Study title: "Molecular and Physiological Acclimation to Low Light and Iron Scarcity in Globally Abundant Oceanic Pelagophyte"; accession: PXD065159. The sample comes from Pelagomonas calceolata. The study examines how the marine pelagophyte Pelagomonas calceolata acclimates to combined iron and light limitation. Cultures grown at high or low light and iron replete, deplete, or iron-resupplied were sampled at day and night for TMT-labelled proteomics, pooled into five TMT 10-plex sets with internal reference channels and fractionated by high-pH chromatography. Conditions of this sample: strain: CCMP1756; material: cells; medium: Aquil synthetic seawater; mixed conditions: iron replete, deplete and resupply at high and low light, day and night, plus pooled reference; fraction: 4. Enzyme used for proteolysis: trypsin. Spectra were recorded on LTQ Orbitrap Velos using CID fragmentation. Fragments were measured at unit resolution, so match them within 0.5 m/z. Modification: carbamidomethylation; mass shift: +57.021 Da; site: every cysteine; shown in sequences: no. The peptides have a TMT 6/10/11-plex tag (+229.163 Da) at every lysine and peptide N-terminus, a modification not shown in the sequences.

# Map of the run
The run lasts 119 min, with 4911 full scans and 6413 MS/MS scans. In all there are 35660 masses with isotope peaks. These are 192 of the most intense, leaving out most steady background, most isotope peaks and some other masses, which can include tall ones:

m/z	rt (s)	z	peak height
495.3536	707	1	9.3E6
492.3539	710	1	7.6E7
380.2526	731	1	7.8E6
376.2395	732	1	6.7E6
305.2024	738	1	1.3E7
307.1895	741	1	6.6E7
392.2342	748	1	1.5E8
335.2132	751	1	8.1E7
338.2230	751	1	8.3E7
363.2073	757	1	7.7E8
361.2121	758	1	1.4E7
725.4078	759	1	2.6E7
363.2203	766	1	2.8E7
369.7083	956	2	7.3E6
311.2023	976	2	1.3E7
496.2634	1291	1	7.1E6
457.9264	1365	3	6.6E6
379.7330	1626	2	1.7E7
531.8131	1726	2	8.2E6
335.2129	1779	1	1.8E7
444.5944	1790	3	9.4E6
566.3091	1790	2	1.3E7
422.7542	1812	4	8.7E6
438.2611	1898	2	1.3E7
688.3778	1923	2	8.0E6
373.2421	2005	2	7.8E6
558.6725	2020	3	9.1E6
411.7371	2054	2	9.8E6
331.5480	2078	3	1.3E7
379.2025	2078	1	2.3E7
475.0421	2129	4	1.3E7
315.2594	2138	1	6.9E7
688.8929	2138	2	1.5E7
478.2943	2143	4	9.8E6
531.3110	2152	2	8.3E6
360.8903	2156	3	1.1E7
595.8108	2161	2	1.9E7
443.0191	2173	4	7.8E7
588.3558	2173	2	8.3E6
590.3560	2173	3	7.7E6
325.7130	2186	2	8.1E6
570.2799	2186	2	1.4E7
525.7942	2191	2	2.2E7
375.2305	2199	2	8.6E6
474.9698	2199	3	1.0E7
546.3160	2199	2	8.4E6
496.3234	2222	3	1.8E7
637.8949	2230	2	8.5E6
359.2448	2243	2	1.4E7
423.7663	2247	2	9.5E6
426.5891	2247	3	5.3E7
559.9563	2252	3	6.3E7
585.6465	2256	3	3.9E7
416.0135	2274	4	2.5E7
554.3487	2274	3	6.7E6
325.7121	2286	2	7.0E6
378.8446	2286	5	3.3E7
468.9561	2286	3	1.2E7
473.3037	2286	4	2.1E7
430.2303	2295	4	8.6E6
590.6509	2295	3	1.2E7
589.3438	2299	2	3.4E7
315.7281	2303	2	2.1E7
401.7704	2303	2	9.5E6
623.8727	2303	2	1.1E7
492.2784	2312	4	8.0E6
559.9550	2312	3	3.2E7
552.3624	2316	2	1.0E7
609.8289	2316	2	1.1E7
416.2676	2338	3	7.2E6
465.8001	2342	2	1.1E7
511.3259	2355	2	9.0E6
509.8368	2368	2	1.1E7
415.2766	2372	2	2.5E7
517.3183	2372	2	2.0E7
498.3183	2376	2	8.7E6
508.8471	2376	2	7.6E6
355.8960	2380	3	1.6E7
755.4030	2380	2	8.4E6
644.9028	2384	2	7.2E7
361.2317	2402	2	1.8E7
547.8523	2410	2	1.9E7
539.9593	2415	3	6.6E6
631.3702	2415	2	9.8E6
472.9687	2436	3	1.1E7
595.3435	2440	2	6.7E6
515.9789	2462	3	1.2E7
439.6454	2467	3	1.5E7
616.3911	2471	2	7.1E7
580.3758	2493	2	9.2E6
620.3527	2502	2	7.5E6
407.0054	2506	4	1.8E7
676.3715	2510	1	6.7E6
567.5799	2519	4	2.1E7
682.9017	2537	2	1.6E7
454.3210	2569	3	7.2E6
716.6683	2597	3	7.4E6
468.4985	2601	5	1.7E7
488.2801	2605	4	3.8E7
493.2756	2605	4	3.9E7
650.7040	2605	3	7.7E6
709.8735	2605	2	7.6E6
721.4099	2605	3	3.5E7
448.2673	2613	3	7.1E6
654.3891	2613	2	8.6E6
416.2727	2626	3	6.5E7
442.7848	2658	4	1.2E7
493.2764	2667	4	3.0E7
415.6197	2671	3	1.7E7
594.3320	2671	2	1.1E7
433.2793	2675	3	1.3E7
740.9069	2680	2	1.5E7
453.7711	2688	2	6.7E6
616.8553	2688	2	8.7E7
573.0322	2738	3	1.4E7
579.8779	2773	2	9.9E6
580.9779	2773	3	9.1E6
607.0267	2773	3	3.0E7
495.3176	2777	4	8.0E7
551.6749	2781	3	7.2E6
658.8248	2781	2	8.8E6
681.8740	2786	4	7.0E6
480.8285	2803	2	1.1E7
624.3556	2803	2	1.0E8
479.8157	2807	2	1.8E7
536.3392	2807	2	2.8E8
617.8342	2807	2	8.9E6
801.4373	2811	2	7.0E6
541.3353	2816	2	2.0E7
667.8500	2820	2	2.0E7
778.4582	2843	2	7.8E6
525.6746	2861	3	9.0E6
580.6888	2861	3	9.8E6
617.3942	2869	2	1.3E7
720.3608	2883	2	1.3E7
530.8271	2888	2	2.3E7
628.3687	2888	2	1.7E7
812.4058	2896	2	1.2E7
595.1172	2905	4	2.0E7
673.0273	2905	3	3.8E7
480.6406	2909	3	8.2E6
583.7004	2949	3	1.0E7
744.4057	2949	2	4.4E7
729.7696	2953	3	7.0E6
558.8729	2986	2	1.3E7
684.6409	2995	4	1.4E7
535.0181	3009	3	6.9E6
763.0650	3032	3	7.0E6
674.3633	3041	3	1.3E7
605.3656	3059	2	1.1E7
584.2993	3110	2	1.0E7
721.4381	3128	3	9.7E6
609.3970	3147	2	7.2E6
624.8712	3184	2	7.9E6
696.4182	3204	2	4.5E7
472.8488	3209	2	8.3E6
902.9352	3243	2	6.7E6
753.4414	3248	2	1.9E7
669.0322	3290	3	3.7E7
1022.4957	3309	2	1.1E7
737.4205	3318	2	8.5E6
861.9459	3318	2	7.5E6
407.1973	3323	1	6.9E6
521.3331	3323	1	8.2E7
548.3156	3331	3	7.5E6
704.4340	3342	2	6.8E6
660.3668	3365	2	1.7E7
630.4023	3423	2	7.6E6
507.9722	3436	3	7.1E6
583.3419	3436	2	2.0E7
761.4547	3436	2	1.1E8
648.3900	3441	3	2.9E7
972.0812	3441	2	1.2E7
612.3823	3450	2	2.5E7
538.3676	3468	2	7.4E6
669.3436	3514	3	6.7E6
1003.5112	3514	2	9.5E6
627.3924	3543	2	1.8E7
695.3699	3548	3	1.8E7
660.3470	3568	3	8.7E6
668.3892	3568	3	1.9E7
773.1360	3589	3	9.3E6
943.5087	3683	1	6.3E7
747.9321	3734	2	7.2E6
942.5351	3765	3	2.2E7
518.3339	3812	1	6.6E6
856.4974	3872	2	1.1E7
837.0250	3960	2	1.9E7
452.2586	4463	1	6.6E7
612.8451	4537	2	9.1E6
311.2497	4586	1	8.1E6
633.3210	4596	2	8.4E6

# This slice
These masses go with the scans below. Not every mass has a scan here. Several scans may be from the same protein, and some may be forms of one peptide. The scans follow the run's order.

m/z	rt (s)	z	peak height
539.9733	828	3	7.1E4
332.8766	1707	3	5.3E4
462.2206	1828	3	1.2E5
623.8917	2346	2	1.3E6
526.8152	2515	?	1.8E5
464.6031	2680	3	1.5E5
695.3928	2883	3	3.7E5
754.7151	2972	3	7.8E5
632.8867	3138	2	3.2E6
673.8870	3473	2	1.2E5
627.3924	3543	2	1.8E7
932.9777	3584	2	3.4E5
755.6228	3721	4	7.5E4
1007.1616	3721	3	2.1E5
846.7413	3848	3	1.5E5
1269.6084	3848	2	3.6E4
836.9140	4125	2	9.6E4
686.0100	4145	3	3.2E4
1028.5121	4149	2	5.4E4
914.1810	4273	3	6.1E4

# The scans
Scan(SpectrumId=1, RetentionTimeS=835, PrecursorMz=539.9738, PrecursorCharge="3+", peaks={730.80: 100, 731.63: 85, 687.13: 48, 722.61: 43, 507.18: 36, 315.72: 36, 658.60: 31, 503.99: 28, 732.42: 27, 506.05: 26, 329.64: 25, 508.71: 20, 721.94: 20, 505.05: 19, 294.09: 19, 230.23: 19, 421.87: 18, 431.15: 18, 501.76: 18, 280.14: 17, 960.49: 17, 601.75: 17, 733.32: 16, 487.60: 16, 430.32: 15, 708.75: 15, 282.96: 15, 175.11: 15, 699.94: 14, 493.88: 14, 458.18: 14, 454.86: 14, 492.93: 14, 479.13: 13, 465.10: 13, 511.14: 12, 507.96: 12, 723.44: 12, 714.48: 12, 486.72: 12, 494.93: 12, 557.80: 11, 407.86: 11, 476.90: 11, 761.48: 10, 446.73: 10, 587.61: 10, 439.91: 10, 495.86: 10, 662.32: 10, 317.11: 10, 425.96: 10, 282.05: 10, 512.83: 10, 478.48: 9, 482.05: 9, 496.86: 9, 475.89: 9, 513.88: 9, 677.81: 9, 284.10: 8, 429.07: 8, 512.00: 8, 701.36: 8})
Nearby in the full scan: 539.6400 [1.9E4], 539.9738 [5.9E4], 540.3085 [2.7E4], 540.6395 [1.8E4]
Assignments:
175.11 y1+ +R
662.32 y7+
960.49 y10+ +PSN
421.87 b4++
507.18 b6++ +NG
557.80 b7++ +T
687.13 b10++ +SNG
722.61 b11++ +A
658.60 b9++ or b2+
Interpretation: KAPSNGTSNGAR
Estimated probability: 99%
Protein: Myosin motor domain-containing protein (PCAL00307_LOCUS1750, A0A7S4E394)

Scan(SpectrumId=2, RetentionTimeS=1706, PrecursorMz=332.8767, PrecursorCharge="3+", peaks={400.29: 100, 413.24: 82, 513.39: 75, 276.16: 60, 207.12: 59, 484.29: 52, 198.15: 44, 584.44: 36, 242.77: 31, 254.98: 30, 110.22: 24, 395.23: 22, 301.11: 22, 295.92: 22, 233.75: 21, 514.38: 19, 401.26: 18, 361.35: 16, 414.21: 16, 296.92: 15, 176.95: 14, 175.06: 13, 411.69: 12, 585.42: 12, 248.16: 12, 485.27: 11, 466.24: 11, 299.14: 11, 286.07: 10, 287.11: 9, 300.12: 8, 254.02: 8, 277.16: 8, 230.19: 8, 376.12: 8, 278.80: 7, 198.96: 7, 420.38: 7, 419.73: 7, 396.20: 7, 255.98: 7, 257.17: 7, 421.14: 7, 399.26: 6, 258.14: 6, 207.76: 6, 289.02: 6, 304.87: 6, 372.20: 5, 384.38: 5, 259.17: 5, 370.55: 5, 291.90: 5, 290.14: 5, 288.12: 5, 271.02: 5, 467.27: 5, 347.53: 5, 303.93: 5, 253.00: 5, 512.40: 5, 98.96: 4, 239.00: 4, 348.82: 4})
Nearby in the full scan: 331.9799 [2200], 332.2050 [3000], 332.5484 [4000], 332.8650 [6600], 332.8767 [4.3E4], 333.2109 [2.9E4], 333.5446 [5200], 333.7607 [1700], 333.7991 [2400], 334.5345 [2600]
Assignments:
175.06 y1+ +R
276.16 y2+ +T
413.24 y3+ +H
207.12 y3++
484.29 y4+ +A
242.77 y4++
299.14 y5++ +L
348.82 y6++ +V
301.11 b1+ +A
400.29 b2+ +V
513.39 b3+ +L
584.44 b4+ +A
361.35 b5++ +H
411.69 b6++ +T
395.23 y3-H2O+
466.24 y4-H2O+
233.75 y4-H2O++
110.22 imm(H)
401.26 b2+ isotope
414.21 y3+ isotope
485.27 y4+ isotope
514.38 b3+ isotope
585.42 b4+ isotope
Interpretation: AVLAHTR
Estimated probability: 99%
Protein: Nucleolar complex protein 2 homolog (PECAL_5P24000, A0A8J2SYX8)

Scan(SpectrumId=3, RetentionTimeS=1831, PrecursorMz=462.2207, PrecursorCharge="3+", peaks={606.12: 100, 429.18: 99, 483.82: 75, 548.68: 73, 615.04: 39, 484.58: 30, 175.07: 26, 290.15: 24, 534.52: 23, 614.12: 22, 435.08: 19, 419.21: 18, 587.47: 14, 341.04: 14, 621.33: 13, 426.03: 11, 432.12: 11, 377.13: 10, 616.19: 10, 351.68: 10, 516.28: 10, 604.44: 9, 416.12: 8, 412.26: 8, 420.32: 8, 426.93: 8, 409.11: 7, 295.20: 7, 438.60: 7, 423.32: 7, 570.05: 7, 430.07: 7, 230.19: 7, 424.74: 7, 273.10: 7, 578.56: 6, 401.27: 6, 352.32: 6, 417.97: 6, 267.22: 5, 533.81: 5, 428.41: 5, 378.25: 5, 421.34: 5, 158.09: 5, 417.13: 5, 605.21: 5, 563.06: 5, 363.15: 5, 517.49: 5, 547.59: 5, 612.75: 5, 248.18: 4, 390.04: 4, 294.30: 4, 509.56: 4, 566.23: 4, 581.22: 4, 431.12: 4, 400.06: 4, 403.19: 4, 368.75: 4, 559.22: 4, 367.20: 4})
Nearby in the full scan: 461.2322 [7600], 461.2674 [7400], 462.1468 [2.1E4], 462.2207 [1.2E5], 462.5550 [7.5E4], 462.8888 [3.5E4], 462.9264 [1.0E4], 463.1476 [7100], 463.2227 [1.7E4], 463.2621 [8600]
Assignments:
175.07 y1+ +R
290.15 y2+ +D
419.21 y3+ +E
621.33 y5+ +SD
377.13 b1+ +F
604.44 b3+ +RA
483.82 b6++ +CSD
548.68 b7++ +E
606.12 b8++ +D
516.28 b2-NH3+ or y4-H2O+
Interpretation: FRACSDEDR
Estimated probability: 99%
Protein: Ricin B lectin domain-containing protein (PCAL00307_LOCUS1103, A0A7S4E240)

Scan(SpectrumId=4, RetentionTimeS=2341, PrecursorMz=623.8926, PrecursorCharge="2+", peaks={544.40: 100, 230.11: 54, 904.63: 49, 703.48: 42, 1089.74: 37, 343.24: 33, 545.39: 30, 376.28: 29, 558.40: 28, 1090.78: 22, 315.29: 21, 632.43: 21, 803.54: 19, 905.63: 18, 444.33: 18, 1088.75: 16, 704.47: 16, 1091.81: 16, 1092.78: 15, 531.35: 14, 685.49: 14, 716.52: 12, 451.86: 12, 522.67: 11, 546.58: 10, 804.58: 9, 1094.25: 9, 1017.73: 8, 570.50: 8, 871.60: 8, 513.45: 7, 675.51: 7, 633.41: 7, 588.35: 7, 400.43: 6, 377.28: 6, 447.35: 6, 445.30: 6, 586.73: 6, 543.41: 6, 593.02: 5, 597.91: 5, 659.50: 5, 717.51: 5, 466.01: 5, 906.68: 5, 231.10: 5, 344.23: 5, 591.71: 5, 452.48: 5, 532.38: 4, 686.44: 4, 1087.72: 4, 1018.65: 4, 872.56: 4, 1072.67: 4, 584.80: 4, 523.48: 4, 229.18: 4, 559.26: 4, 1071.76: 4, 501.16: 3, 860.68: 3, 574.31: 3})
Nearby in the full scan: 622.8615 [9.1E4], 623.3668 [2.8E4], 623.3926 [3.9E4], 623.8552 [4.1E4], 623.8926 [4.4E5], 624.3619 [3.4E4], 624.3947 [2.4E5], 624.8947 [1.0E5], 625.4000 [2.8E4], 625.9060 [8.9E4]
Assignments:
376.28 y1+ +K
447.35 y2+ +A
544.40 y3+ +P
716.52 y5+ +TA
803.54 y6+ +S
904.63 y7+ +T
343.24 b1+ +I
444.33 b2+ +T
531.35 b3+ +S
632.43 b4+ +T
703.48 b5+ +A
871.60 b7+ +PA
513.45 b3-H2O+
685.49 b5-H2O+
315.29 a1+
675.51 a5+
377.28 y1+ isotope
445.30 b2+ isotope
532.38 b3+ isotope
545.39 y3+ isotope
633.41 b4+ isotope
686.44 b5-H2O+ isotope
704.47 b5+ isotope
717.51 y5+ isotope
804.58 y6+ isotope
872.56 b7+ isotope
905.63 y7+ isotope
Interpretation: ITSTAPAK
Estimated probability: 99%
Protein: Uncharacterized protein (PECAL_6P14640, A0A8J2T212)

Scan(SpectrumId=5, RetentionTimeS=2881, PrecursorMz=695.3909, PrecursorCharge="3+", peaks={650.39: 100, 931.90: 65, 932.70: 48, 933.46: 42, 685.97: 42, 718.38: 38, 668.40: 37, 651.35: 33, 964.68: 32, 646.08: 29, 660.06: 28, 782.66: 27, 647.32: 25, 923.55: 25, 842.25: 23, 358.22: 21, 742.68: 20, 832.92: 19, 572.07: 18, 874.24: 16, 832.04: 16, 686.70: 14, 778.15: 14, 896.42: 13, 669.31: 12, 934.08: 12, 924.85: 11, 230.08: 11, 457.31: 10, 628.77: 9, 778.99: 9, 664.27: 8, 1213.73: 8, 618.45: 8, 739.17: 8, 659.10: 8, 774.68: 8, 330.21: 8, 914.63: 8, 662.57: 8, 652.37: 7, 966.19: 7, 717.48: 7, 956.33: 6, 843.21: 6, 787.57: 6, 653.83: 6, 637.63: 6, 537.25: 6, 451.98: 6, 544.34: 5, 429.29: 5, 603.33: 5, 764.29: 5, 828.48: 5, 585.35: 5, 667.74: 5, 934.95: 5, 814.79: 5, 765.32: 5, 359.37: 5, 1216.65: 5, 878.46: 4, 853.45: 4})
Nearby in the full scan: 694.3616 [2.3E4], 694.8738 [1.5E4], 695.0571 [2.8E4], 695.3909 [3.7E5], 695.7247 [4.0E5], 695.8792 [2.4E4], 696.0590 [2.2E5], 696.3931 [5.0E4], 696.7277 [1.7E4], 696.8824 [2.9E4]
Assignments:
537.25 y4+
650.39 y5+ +L
878.46 y7+ +LD
618.45 y8++ +K
742.68 y10++ +TM[+15.9949]
358.22 b1+ +Q
457.31 b2+ +V
544.34 b3+ +S
718.38 b9++
774.68 b10++ +L
874.24 b12++ +AQ
330.21 a1+
429.29 a2+
359.37 b1+ isotope
651.35 y5+ isotope
Interpretation: QVSGTM[+15.9949]KLDLAQYR
Estimated probability: 95%
Protein: ATP synthase subunit alpha (PECAL_4P00780, A0A8J2SM38)

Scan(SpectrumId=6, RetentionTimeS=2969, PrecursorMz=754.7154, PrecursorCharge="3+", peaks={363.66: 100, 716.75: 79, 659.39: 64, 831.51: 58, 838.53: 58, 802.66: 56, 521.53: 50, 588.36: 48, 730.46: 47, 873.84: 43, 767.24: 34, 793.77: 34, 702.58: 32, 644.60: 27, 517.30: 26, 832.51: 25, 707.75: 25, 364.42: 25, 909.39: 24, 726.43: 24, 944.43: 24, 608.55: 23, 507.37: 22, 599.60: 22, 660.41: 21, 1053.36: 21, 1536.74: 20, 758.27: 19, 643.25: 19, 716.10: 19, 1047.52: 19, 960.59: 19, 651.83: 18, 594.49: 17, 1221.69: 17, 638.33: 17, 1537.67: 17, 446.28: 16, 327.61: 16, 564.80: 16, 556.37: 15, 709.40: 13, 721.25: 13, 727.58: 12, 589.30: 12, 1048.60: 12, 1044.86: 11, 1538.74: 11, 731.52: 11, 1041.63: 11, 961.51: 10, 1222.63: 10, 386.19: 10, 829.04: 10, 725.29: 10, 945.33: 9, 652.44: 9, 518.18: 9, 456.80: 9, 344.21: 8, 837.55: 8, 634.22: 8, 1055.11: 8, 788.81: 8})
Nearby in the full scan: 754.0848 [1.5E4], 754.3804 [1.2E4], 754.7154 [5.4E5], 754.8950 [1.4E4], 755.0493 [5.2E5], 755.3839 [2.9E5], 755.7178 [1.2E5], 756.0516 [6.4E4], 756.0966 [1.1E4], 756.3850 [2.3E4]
Assignments:
446.28 y4+
517.30 y5+ +A
588.36 y6+ +A
659.39 y7+ +A
730.46 y8+ +A
831.51 y9+ +T
960.59 y10+ +E
1047.52 y11+ +S
1221.69 y13+ +SS
1536.74 y15+ +WE
386.19 b1+ +R
726.43 b5+
363.66 b5++
456.80 b6++ +W
1041.63 b7+ +E
521.53 b7++
564.80 b8++ +S
608.55 b9++ +S
651.83 b10++ +S
716.75 b11++ +E
767.24 b12++ +T
802.66 b13++ +A
873.84 b15++ +AA
909.39 b16++ +A
944.43 b17++ +A
1044.86 b19++ +IS
709.40 b5-NH3+
829.04 b14-H2O++
518.18 y5+ isotope
589.30 y6+ isotope
660.41 y7+ isotope
727.58 b5+ isotope
731.52 y8+ isotope
832.51 y9+ isotope
961.51 y10+ isotope
1048.60 y11+ isotope
1222.63 y13+ isotope
1537.67 y15+ isotope
Interpretation: RPGADWESSSETAAAAAISR
Estimated probability: 99%
Protein: Uncharacterized protein (PECAL_5P07260, A0A8J2X0T2)

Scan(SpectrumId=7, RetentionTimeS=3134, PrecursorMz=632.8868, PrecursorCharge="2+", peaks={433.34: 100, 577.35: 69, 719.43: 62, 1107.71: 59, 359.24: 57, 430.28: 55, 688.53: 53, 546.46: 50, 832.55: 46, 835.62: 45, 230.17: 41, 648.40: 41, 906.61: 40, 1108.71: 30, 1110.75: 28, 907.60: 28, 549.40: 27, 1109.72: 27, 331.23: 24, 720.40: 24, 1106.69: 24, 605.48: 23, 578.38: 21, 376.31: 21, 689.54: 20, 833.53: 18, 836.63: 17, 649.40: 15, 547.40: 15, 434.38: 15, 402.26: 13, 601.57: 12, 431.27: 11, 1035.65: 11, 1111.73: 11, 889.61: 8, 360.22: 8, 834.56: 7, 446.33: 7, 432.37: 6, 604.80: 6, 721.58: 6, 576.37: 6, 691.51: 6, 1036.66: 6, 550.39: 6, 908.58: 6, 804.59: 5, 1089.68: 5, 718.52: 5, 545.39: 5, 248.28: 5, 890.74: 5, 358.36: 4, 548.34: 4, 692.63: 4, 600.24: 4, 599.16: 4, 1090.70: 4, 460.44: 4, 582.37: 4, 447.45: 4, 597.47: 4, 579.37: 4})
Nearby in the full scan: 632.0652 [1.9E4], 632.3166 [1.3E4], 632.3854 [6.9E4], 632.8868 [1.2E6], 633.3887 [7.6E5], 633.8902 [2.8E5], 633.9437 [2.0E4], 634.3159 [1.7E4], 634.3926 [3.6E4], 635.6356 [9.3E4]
Assignments:
376.31 y1+ +K
433.34 y2+ +G
546.46 y3+ +I
688.53 y5+ +AA
835.62 y6+ +F
906.61 y7+ +A
359.24 b1+ +E
430.28 b2+ +A
577.35 b3+ +F
648.40 b4+ +A
719.43 b5+ +A
832.55 b6+ +I
358.36 y1-H2O+
331.23 a1+
402.26 a2+
549.40 a3+
691.51 a5+
804.59 a6+
889.61 b7+ or y7-NH3+
360.22 b1+ isotope
431.27 b2+ isotope
434.38 y2+ isotope
547.40 y3+ isotope
578.38 b3+ isotope
649.40 b4+ isotope
689.54 y5+ isotope
720.40 b5+ isotope
833.53 b6+ isotope
836.63 y6+ isotope
907.60 y7+ isotope
Interpretation: EAFAAIGK
Estimated probability: 99%
Protein: Thioredoxin domain-containing protein (PECAL_2P12430, A0A8J2SAF4)

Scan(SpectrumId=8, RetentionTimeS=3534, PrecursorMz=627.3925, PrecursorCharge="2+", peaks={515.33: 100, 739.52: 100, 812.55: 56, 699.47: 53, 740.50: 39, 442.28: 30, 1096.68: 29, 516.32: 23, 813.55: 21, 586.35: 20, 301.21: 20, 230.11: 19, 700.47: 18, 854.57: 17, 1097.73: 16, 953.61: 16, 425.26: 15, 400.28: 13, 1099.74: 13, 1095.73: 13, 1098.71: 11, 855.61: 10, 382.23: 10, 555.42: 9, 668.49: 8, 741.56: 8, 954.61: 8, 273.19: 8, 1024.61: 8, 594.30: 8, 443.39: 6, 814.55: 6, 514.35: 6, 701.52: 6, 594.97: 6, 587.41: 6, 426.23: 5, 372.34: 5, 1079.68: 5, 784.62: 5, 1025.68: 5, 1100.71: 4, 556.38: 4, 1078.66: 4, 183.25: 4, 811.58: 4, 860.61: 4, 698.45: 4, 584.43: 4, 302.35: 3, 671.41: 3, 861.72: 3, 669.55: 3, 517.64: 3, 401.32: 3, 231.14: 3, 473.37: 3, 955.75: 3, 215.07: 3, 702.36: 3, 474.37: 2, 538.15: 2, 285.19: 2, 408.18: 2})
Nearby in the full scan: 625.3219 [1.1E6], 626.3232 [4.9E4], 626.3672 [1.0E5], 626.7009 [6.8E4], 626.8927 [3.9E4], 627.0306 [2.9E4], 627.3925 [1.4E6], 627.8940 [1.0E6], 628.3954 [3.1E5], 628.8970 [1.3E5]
Assignments:
442.28 y4+
555.42 y5+ +I
668.49 y6+ +L
739.52 y7+ +A
854.57 y8+ +D
953.61 y9+ +V
301.21 b1+ +A
400.28 b2+ +V
515.33 b3+ +D
586.35 b4+ +A
699.47 b5+ +L
812.55 b6+ +I
1079.68 b9+ +PIG
215.07 y2-NH3+
425.26 y4-NH3+
382.23 b2-H2O+
273.19 a1+
372.34 a2+
401.32 b2+ isotope
426.23 y4-NH3+ isotope
443.39 y4+ isotope
516.32 b3+ isotope
556.38 y5+ isotope
587.41 b4+ isotope
669.55 y6+ isotope
700.47 b5+ isotope
740.50 y7+ isotope
813.55 b6+ isotope
855.61 y8+ isotope
954.61 y9+ isotope
Interpretation: AVDALIPIGR
Estimated probability: 99%
Protein: ATP synthase subunit alpha (PECAL_4P00780, A0A8J2SM38)

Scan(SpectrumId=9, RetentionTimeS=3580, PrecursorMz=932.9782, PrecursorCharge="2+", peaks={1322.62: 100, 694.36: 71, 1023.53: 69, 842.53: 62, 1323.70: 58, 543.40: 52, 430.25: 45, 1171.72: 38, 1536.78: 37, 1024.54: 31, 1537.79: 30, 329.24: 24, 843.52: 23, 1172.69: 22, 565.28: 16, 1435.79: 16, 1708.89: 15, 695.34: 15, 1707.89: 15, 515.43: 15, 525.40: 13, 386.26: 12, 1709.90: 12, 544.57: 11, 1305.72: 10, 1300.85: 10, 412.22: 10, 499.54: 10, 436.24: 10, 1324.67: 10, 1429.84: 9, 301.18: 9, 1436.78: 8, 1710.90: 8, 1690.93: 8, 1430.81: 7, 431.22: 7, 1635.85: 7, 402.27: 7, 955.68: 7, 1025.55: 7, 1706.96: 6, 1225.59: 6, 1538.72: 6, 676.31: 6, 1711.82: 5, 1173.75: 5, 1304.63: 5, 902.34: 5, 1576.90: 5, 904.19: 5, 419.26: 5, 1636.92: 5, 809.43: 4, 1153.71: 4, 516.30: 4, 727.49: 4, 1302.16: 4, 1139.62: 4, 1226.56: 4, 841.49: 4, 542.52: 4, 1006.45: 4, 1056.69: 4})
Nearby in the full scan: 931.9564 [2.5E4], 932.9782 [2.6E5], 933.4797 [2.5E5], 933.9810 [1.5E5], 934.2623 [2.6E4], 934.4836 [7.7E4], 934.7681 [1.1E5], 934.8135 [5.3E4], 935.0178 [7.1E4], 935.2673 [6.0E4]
Assignments:
436.24 y3+ +FNR
565.28 y4+ +E
694.36 y5+ +E
809.43 y6+ +D
1023.53 y8+ +LT
1225.59 y10+ +SD
1322.62 y11+ +P
1435.79 y12+ +L
1536.78 y13+ +T
329.24 b1+ +V
430.25 b2+ +T
543.40 b3+ +L
727.49 b5+ +PS
842.53 b6+ +D
955.68 b7+ +L
1056.69 b8+ +T
1171.72 b9+ +D
1300.85 b10+ +E
1429.84 b11+ +E
1576.90 b12+ +F
1690.93 b13+ +N
419.26 y3-NH3+
676.31 y5-H2O+
1006.45 y8-NH3+
1304.63 y11-H2O+
412.22 b2-H2O+
525.40 b3-H2O+
1153.71 b9-H2O+
301.18 a1+
402.27 a2+
515.43 a3+
431.22 b2+ isotope
544.57 b3+ isotope
695.34 y5+ isotope
843.52 b6+ isotope
1024.54 y8+ isotope
1172.69 b9+ isotope
1226.56 y10+ isotope
1323.70 y11+ isotope
1430.81 b11+ isotope
1436.78 y12+ isotope
1537.79 y13+ isotope
Interpretation: VTLPSDLTDEEFNR
Estimated probability: 99%
Protein: EF-hand domain-containing protein (PCAL00307_LOCUS14951, A0A7S3ZZV1)

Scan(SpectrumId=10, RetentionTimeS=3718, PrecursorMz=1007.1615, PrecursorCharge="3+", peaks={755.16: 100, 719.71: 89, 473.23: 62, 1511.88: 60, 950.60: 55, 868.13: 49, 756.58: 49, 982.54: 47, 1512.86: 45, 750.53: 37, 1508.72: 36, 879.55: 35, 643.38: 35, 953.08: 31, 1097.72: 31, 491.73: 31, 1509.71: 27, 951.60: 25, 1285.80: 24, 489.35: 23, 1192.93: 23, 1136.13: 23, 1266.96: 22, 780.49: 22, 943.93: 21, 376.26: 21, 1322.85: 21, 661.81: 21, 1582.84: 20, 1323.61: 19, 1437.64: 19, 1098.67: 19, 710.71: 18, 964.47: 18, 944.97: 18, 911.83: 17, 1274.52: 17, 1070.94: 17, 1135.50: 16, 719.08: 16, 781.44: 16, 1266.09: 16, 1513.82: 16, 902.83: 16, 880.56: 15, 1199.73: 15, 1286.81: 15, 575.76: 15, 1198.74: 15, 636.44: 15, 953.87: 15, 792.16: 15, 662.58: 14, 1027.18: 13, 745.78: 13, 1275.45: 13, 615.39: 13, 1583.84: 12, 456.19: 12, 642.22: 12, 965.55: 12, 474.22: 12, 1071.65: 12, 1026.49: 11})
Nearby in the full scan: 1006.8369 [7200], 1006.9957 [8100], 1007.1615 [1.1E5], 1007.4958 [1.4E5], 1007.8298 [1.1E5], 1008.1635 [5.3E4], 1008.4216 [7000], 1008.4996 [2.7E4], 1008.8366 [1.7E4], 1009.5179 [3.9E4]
Assignments:
376.26 y1+ +K
489.35 y2+ +L
636.44 y3+ +F
750.53 y4+ +N
879.55 y5+ +E
950.60 y6+ +A
1097.72 y7+ +F
1198.74 y8+ +T
1285.80 y9+ +S
1511.88 y11+ +PE
756.58 y11++
1582.84 y12+ +A
792.16 y12++
1274.52 y22++
473.23 b3+ +GAD
643.38 b5+ +GL
780.49 b6+ +H
982.54 b8+ +SD
491.73 b8++
575.76 b10++ +PA
661.81 b12++ +GD
1437.64 b13+ +D
719.71 b13++
1508.72 b14+ +A
755.16 b14++
868.13 b16++ +PE
1070.94 b20++
1135.50 b21++ +E
1192.93 b22++ +N
1266.09 b23++ +F
964.47 b8-H2O+
953.08 b18-H2O++
1026.49 b19-H2O++
615.39 a5+
911.83 y24+++ or b17++
1322.85 b24++ or y23-H2O++
474.22 b3+ isotope
880.56 y5+ isotope
951.60 y6+ isotope
965.55 b8-H2O+ isotope
1098.67 y7+ isotope
1286.81 y9+ isotope
1509.71 b14+ isotope
1512.86 y11+ isotope
1583.84 y12+ isotope
Interpretation: GADGLHSDPAGDDAPESTFAENFLK
Estimated probability: 99%
Protein: Redoxin domain-containing protein (PECAL_2P08180, A0A8J2WUH8)

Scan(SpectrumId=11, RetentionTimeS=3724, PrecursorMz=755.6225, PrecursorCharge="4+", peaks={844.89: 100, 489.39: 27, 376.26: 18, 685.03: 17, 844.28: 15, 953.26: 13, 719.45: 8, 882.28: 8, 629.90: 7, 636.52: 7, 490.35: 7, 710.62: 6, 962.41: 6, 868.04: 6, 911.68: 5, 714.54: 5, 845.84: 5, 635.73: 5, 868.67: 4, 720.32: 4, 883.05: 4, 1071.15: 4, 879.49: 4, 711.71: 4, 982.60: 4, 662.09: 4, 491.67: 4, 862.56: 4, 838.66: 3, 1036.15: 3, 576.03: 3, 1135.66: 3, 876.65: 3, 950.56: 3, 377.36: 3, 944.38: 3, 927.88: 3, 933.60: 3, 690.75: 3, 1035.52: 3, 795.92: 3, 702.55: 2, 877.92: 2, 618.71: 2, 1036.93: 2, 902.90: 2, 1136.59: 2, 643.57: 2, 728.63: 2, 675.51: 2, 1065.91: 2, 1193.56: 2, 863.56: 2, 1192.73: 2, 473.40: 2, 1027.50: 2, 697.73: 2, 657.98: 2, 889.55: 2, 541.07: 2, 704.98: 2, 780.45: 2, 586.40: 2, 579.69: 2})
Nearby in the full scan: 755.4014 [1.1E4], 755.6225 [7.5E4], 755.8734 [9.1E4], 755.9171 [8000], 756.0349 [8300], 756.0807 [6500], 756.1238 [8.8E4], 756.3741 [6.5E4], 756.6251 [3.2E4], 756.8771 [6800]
Same neutral mass as scan 10, in a different charge state and at about the same time. Shared peaks include that scan's b16++, b20++, b21++, y1+, y2+, y3+, y5+ and y6+.
Assignments:
376.26 y1+ +K
489.39 y2+ +L
636.52 y3+ +F
879.49 y5+ +EN
950.56 y6+ +A
982.60 b8+
662.09 b12++
719.45 b13++ +D
868.04 b16++ +APE
1035.52 b19++ +STF
1071.15 b20++ +A
1135.66 b21++ +E
862.56 y5-NH3+
933.60 y6-NH3+
953.26 b18-H2O++
377.36 y1+ isotope
490.35 y2+ isotope
863.56 y5-NH3+ isotope
Interpretation: GADGLHSDPAGDDAPESTFAENFLK
Estimated probability: 99%
Protein: Redoxin domain-containing protein (PECAL_2P08180, A0A8J2WUH8)

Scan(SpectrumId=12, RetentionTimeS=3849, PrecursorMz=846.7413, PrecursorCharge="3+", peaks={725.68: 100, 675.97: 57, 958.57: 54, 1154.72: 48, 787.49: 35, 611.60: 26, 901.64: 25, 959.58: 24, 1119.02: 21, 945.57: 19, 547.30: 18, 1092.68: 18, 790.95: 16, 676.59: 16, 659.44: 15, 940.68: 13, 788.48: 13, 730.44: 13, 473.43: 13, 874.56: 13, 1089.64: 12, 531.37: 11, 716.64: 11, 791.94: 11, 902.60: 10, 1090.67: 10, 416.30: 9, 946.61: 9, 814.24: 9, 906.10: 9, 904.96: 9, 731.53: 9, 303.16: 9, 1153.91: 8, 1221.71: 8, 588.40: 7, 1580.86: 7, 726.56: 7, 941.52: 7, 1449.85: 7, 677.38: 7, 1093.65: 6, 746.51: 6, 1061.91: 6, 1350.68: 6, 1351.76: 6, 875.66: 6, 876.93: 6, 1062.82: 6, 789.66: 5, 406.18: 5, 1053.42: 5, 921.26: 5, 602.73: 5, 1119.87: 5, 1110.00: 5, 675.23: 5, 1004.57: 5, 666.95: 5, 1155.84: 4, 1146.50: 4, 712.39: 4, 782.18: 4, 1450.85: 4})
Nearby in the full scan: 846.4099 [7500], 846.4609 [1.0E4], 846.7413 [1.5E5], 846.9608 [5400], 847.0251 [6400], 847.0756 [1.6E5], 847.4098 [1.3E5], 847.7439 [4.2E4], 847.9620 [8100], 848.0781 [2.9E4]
Assignments:
303.16 y3+ +AGR
416.30 y4+ +L
531.37 y5+ +D
659.44 y6+ +Q
730.44 y7+ +A
787.49 y8+ +G
901.64 y10+ +GG
958.57 y11+ +G
1089.64 y12+ +M
588.40 b4+
746.51 b6+ +SA
874.56 b7+ +Q
945.57 b8+ +A
473.43 b8++
1092.68 b9+ +F
1221.71 b10+ +E
611.60 b10++
1350.68 b11+ +E
675.97 b11++
1449.85 b12+ +V
725.68 b12++
1580.86 b13+ +M
790.95 b13++
904.96 b17++
940.68 b18++ +A
1004.57 b19++ +Q
712.39 y7-H2O+
716.64 b12-H2O++
782.18 b13-H2O++
788.48 y8+ isotope
875.66 b7+ isotope
902.60 y10+ isotope
946.61 b8+ isotope
959.58 y11+ isotope
1090.67 y12+ isotope
1093.65 b9+ isotope
1351.76 b11+ isotope
1450.85 b12+ isotope
Interpretation: ATDASAQAFEEVMGGGGAQDLAGR
Estimated probability: 99%
Protein: SAP domain-containing protein (PECAL_2P24500, A0A8J2WI20)

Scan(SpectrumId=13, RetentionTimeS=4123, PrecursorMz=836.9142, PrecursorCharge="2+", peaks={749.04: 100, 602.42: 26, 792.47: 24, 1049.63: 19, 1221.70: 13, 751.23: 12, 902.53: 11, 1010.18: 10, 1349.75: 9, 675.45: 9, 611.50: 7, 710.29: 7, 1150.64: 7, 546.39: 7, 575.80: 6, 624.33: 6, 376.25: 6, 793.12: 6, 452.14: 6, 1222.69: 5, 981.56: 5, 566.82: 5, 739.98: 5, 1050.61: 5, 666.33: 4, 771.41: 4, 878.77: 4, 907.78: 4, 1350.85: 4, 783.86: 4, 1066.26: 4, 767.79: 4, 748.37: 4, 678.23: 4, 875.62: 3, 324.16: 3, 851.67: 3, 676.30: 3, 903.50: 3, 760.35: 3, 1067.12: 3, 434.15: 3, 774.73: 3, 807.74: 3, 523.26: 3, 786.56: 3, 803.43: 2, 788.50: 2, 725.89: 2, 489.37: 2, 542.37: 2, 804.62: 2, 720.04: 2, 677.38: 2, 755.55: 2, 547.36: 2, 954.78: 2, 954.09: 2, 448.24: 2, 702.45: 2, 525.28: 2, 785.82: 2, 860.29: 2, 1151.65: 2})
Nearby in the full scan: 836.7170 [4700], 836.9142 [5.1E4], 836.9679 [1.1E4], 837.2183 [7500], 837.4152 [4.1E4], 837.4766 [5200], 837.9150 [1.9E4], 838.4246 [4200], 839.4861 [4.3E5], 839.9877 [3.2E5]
Assignments:
324.16 y3+ +FSA
452.14 y4+ +Q
523.26 y5+ +A
624.33 y6+ +T
771.41 y7+ +F
542.37 b4+
702.45 b5+ +C
902.53 b7+ +EA
1049.63 b8+ +F
1150.64 b9+ +T
1221.70 b10+ +A
1349.75 b11+ +Q
803.43 a6+
903.50 b7+ isotope
1050.61 b8+ isotope
1151.65 b9+ isotope
1222.69 b10+ isotope
1350.85 b11+ isotope
Interpretation: LGAACEAFTAQFSA
Estimated probability: 99%
Protein: ATP synthase subunit alpha (PECAL_4P00780, A0A8J2SM38)

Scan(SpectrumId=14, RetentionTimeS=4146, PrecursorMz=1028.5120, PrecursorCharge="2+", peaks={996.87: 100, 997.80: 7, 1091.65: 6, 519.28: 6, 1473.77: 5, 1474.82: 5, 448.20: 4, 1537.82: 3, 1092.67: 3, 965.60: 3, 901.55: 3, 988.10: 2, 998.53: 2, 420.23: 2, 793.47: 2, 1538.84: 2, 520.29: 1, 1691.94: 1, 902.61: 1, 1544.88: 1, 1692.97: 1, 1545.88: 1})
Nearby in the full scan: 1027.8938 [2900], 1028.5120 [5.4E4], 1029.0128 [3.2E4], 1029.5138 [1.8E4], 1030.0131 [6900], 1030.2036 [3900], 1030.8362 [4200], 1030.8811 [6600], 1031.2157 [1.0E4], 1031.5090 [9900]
Assignments:
793.47 y6+
1091.65 y9+ +NAL
1537.82 y13+
448.20 b2+ +AF
519.28 b3+ +A
965.60 b7+
520.29 b3+ isotope
1092.67 y9+ isotope
1538.84 y13+ isotope
Interpretation: AFAPM[+15.9949]SDNALWGFVER
Estimated probability: 90%
Protein: Uncharacterized protein (PECAL_2P14560, A0A8J2S9P3)

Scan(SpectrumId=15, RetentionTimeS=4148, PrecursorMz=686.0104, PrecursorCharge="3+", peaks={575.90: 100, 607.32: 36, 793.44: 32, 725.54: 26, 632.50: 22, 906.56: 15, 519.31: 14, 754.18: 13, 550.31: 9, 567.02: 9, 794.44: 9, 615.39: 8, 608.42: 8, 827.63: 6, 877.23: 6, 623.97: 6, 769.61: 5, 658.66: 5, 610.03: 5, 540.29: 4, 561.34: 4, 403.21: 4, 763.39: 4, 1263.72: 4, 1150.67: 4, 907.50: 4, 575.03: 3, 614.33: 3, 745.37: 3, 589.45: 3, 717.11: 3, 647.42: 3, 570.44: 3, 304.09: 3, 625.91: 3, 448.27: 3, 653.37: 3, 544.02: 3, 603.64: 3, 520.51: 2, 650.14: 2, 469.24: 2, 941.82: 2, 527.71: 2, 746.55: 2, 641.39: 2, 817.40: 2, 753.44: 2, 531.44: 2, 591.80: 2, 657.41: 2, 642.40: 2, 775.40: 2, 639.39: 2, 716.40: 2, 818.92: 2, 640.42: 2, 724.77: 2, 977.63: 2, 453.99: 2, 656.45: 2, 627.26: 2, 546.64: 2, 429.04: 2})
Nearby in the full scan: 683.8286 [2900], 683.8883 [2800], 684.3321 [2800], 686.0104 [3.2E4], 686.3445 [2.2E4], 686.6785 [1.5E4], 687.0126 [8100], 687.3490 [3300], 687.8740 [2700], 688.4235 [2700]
The same neutral mass as scan 14, at another charge and at about the same time. Shared peaks include that scan's b2+, b3+ and y6+.
Assignments:
403.21 y3+ +VER
550.31 y4+ +F
607.32 y5+ +G
793.44 y6+ +W
906.56 y7+ +L
977.63 y8+ +A
647.42 y11++ +SDN
769.61 y13++ +PM[+15.9949]
448.27 b2+ +AF
519.31 b3+ +A
763.39 b5+ +PM[+15.9949]
540.29 b8++ +SDN
1150.67 b9+ +A
575.90 b9++
1263.72 b10+ +L
632.50 b10++
725.54 b11++ +W
754.18 b12++ +G
827.63 b13++ +F
567.02 b9-H2O++
520.51 b3+ isotope
608.42 y5+ isotope
794.44 y6+ isotope
907.50 y7+ isotope
Interpretation: AFAPM[+15.9949]SDNALWGFVER
Estimated probability: 99%
Protein: Uncharacterized protein (PECAL_2P14560, A0A8J2S9P3)

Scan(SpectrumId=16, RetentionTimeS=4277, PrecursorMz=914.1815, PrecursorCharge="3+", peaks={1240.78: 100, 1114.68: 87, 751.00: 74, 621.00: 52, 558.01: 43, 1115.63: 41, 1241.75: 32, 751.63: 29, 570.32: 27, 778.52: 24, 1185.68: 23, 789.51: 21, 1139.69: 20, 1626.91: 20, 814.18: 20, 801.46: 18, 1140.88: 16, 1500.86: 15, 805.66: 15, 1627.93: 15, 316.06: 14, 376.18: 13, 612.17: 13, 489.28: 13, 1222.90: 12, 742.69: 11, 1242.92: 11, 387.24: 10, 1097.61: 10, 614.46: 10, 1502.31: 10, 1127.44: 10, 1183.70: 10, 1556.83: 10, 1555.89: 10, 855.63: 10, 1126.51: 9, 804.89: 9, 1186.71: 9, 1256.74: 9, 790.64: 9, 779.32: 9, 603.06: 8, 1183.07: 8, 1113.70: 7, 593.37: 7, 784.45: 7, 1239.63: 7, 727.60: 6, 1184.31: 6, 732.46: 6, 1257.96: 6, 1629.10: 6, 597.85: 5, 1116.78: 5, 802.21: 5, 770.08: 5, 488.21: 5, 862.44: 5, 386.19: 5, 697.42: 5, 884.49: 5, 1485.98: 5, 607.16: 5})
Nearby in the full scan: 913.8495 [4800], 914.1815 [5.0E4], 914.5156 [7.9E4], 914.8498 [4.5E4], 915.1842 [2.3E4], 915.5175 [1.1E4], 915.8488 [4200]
Assignments:
376.18 y1+ +K
489.28 y2+ +L
732.46 y4+ +NE
789.51 y5+ +G
1114.68 y8+ +PVE
558.01 y8++
1185.68 y9+ +A
593.37 y9++
1256.74 y10+ +A
1500.86 y12+ +PF
751.00 y12++
801.46 y13++ +T
386.19 b2+ +GV
614.46 b4+ +LD
727.60 b5+ +L
784.45 b6+ +G
855.63 b7+ +A
1139.69 b10+ +GNL
570.32 b10++
1240.78 b11+ +T
621.00 b11++
1555.89 b14+ +PFA
778.52 b14++
1626.91 b15+ +A
814.18 b15++
862.44 b16++ +P
1126.51 b21++
1183.07 b22++ +L
1097.61 y8-NH3+
1239.63 y10-NH3+
612.17 b11-H2O++
804.89 b15-H2O++
884.49 a8+
790.64 y5+ isotope
1115.63 y8+ isotope
1140.88 b10+ isotope
1186.71 y9+ isotope
1241.75 b11+ isotope
1556.83 b14+ isotope
1627.93 b15+ isotope
Interpretation: GVLDLGAGNLTPFAAPVEGNELK
Estimated probability: 99%
Protein: Protein-S-isoprenylcysteine O-methyltransferase (PCAL00307_LOCUS21197, A0A7S4A6W4)

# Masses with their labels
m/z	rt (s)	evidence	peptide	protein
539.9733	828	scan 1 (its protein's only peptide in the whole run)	KAPSNGTSNGAR	Myosin motor domain-containing protein (A0A7S4E394) (rests on one peptide)
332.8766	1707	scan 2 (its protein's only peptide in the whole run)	AVLAHTR	Nucleolar complex protein 2 homolog (A0A8J2SYX8) (rests on one peptide)
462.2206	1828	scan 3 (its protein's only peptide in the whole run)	FRACSDEDR	Ricin B lectin domain-containing protein (A0A7S4E240) (rests on one peptide)
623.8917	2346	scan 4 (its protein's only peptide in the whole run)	ITSTAPAK	Uncharacterized protein (A0A8J2T212) (rests on one peptide)
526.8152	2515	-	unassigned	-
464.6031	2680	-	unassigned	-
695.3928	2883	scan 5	QVSGTM[+15.9949]KLDLAQYR	ATP synthase subunit alpha (A0A8J2SM38)
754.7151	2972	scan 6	RPGADWESSSETAAAAAISR	Uncharacterized protein (A0A8J2X0T2)
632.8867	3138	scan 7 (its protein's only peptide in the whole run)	EAFAAIGK	Thioredoxin domain-containing protein (A0A8J2SAF4) (rests on one peptide)
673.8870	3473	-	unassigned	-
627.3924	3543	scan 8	AVDALIPIGR	ATP synthase subunit alpha (A0A8J2SM38)
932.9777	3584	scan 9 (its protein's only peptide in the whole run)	VTLPSDLTDEEFNR	EF-hand domain-containing protein (A0A7S3ZZV1) (rests on one peptide)
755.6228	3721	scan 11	GADGLHSDPAGDDAPESTFAENFLK	Redoxin domain-containing protein (A0A8J2WUH8)
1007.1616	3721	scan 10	GADGLHSDPAGDDAPESTFAENFLK	Redoxin domain-containing protein (A0A8J2WUH8)
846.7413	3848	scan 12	ATDASAQAFEEVMGGGGAQDLAGR	SAP domain-containing protein (A0A8J2WI20)
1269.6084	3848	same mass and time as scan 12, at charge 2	ATDASAQAFEEVMGGGGAQDLAGR	SAP domain-containing protein (A0A8J2WI20)
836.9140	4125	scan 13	LGAACEAFTAQFSA	ATP synthase subunit alpha (A0A8J2SM38)
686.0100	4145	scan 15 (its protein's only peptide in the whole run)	AFAPM[+15.9949]SDNALWGFVER	Uncharacterized protein (A0A8J2S9P3) (rests on one peptide)
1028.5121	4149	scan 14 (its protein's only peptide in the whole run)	AFAPM[+15.9949]SDNALWGFVER	Uncharacterized protein (A0A8J2S9P3) (rests on one peptide)
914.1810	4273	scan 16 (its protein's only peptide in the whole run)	GVLDLGAGNLTPFAAPVEGNELK	Protein-S-isoprenylcysteine O-methyltransferase (A0A7S4A6W4) (rests on one peptide)

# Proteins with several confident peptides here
- Scans 5, 8 and 13: 3 peptides of ATP synthase subunit alpha (PECAL_4P00780, A0A8J2SM38). These scans cover residues 180-189, 408-421 and 521-534 of its 534 residues.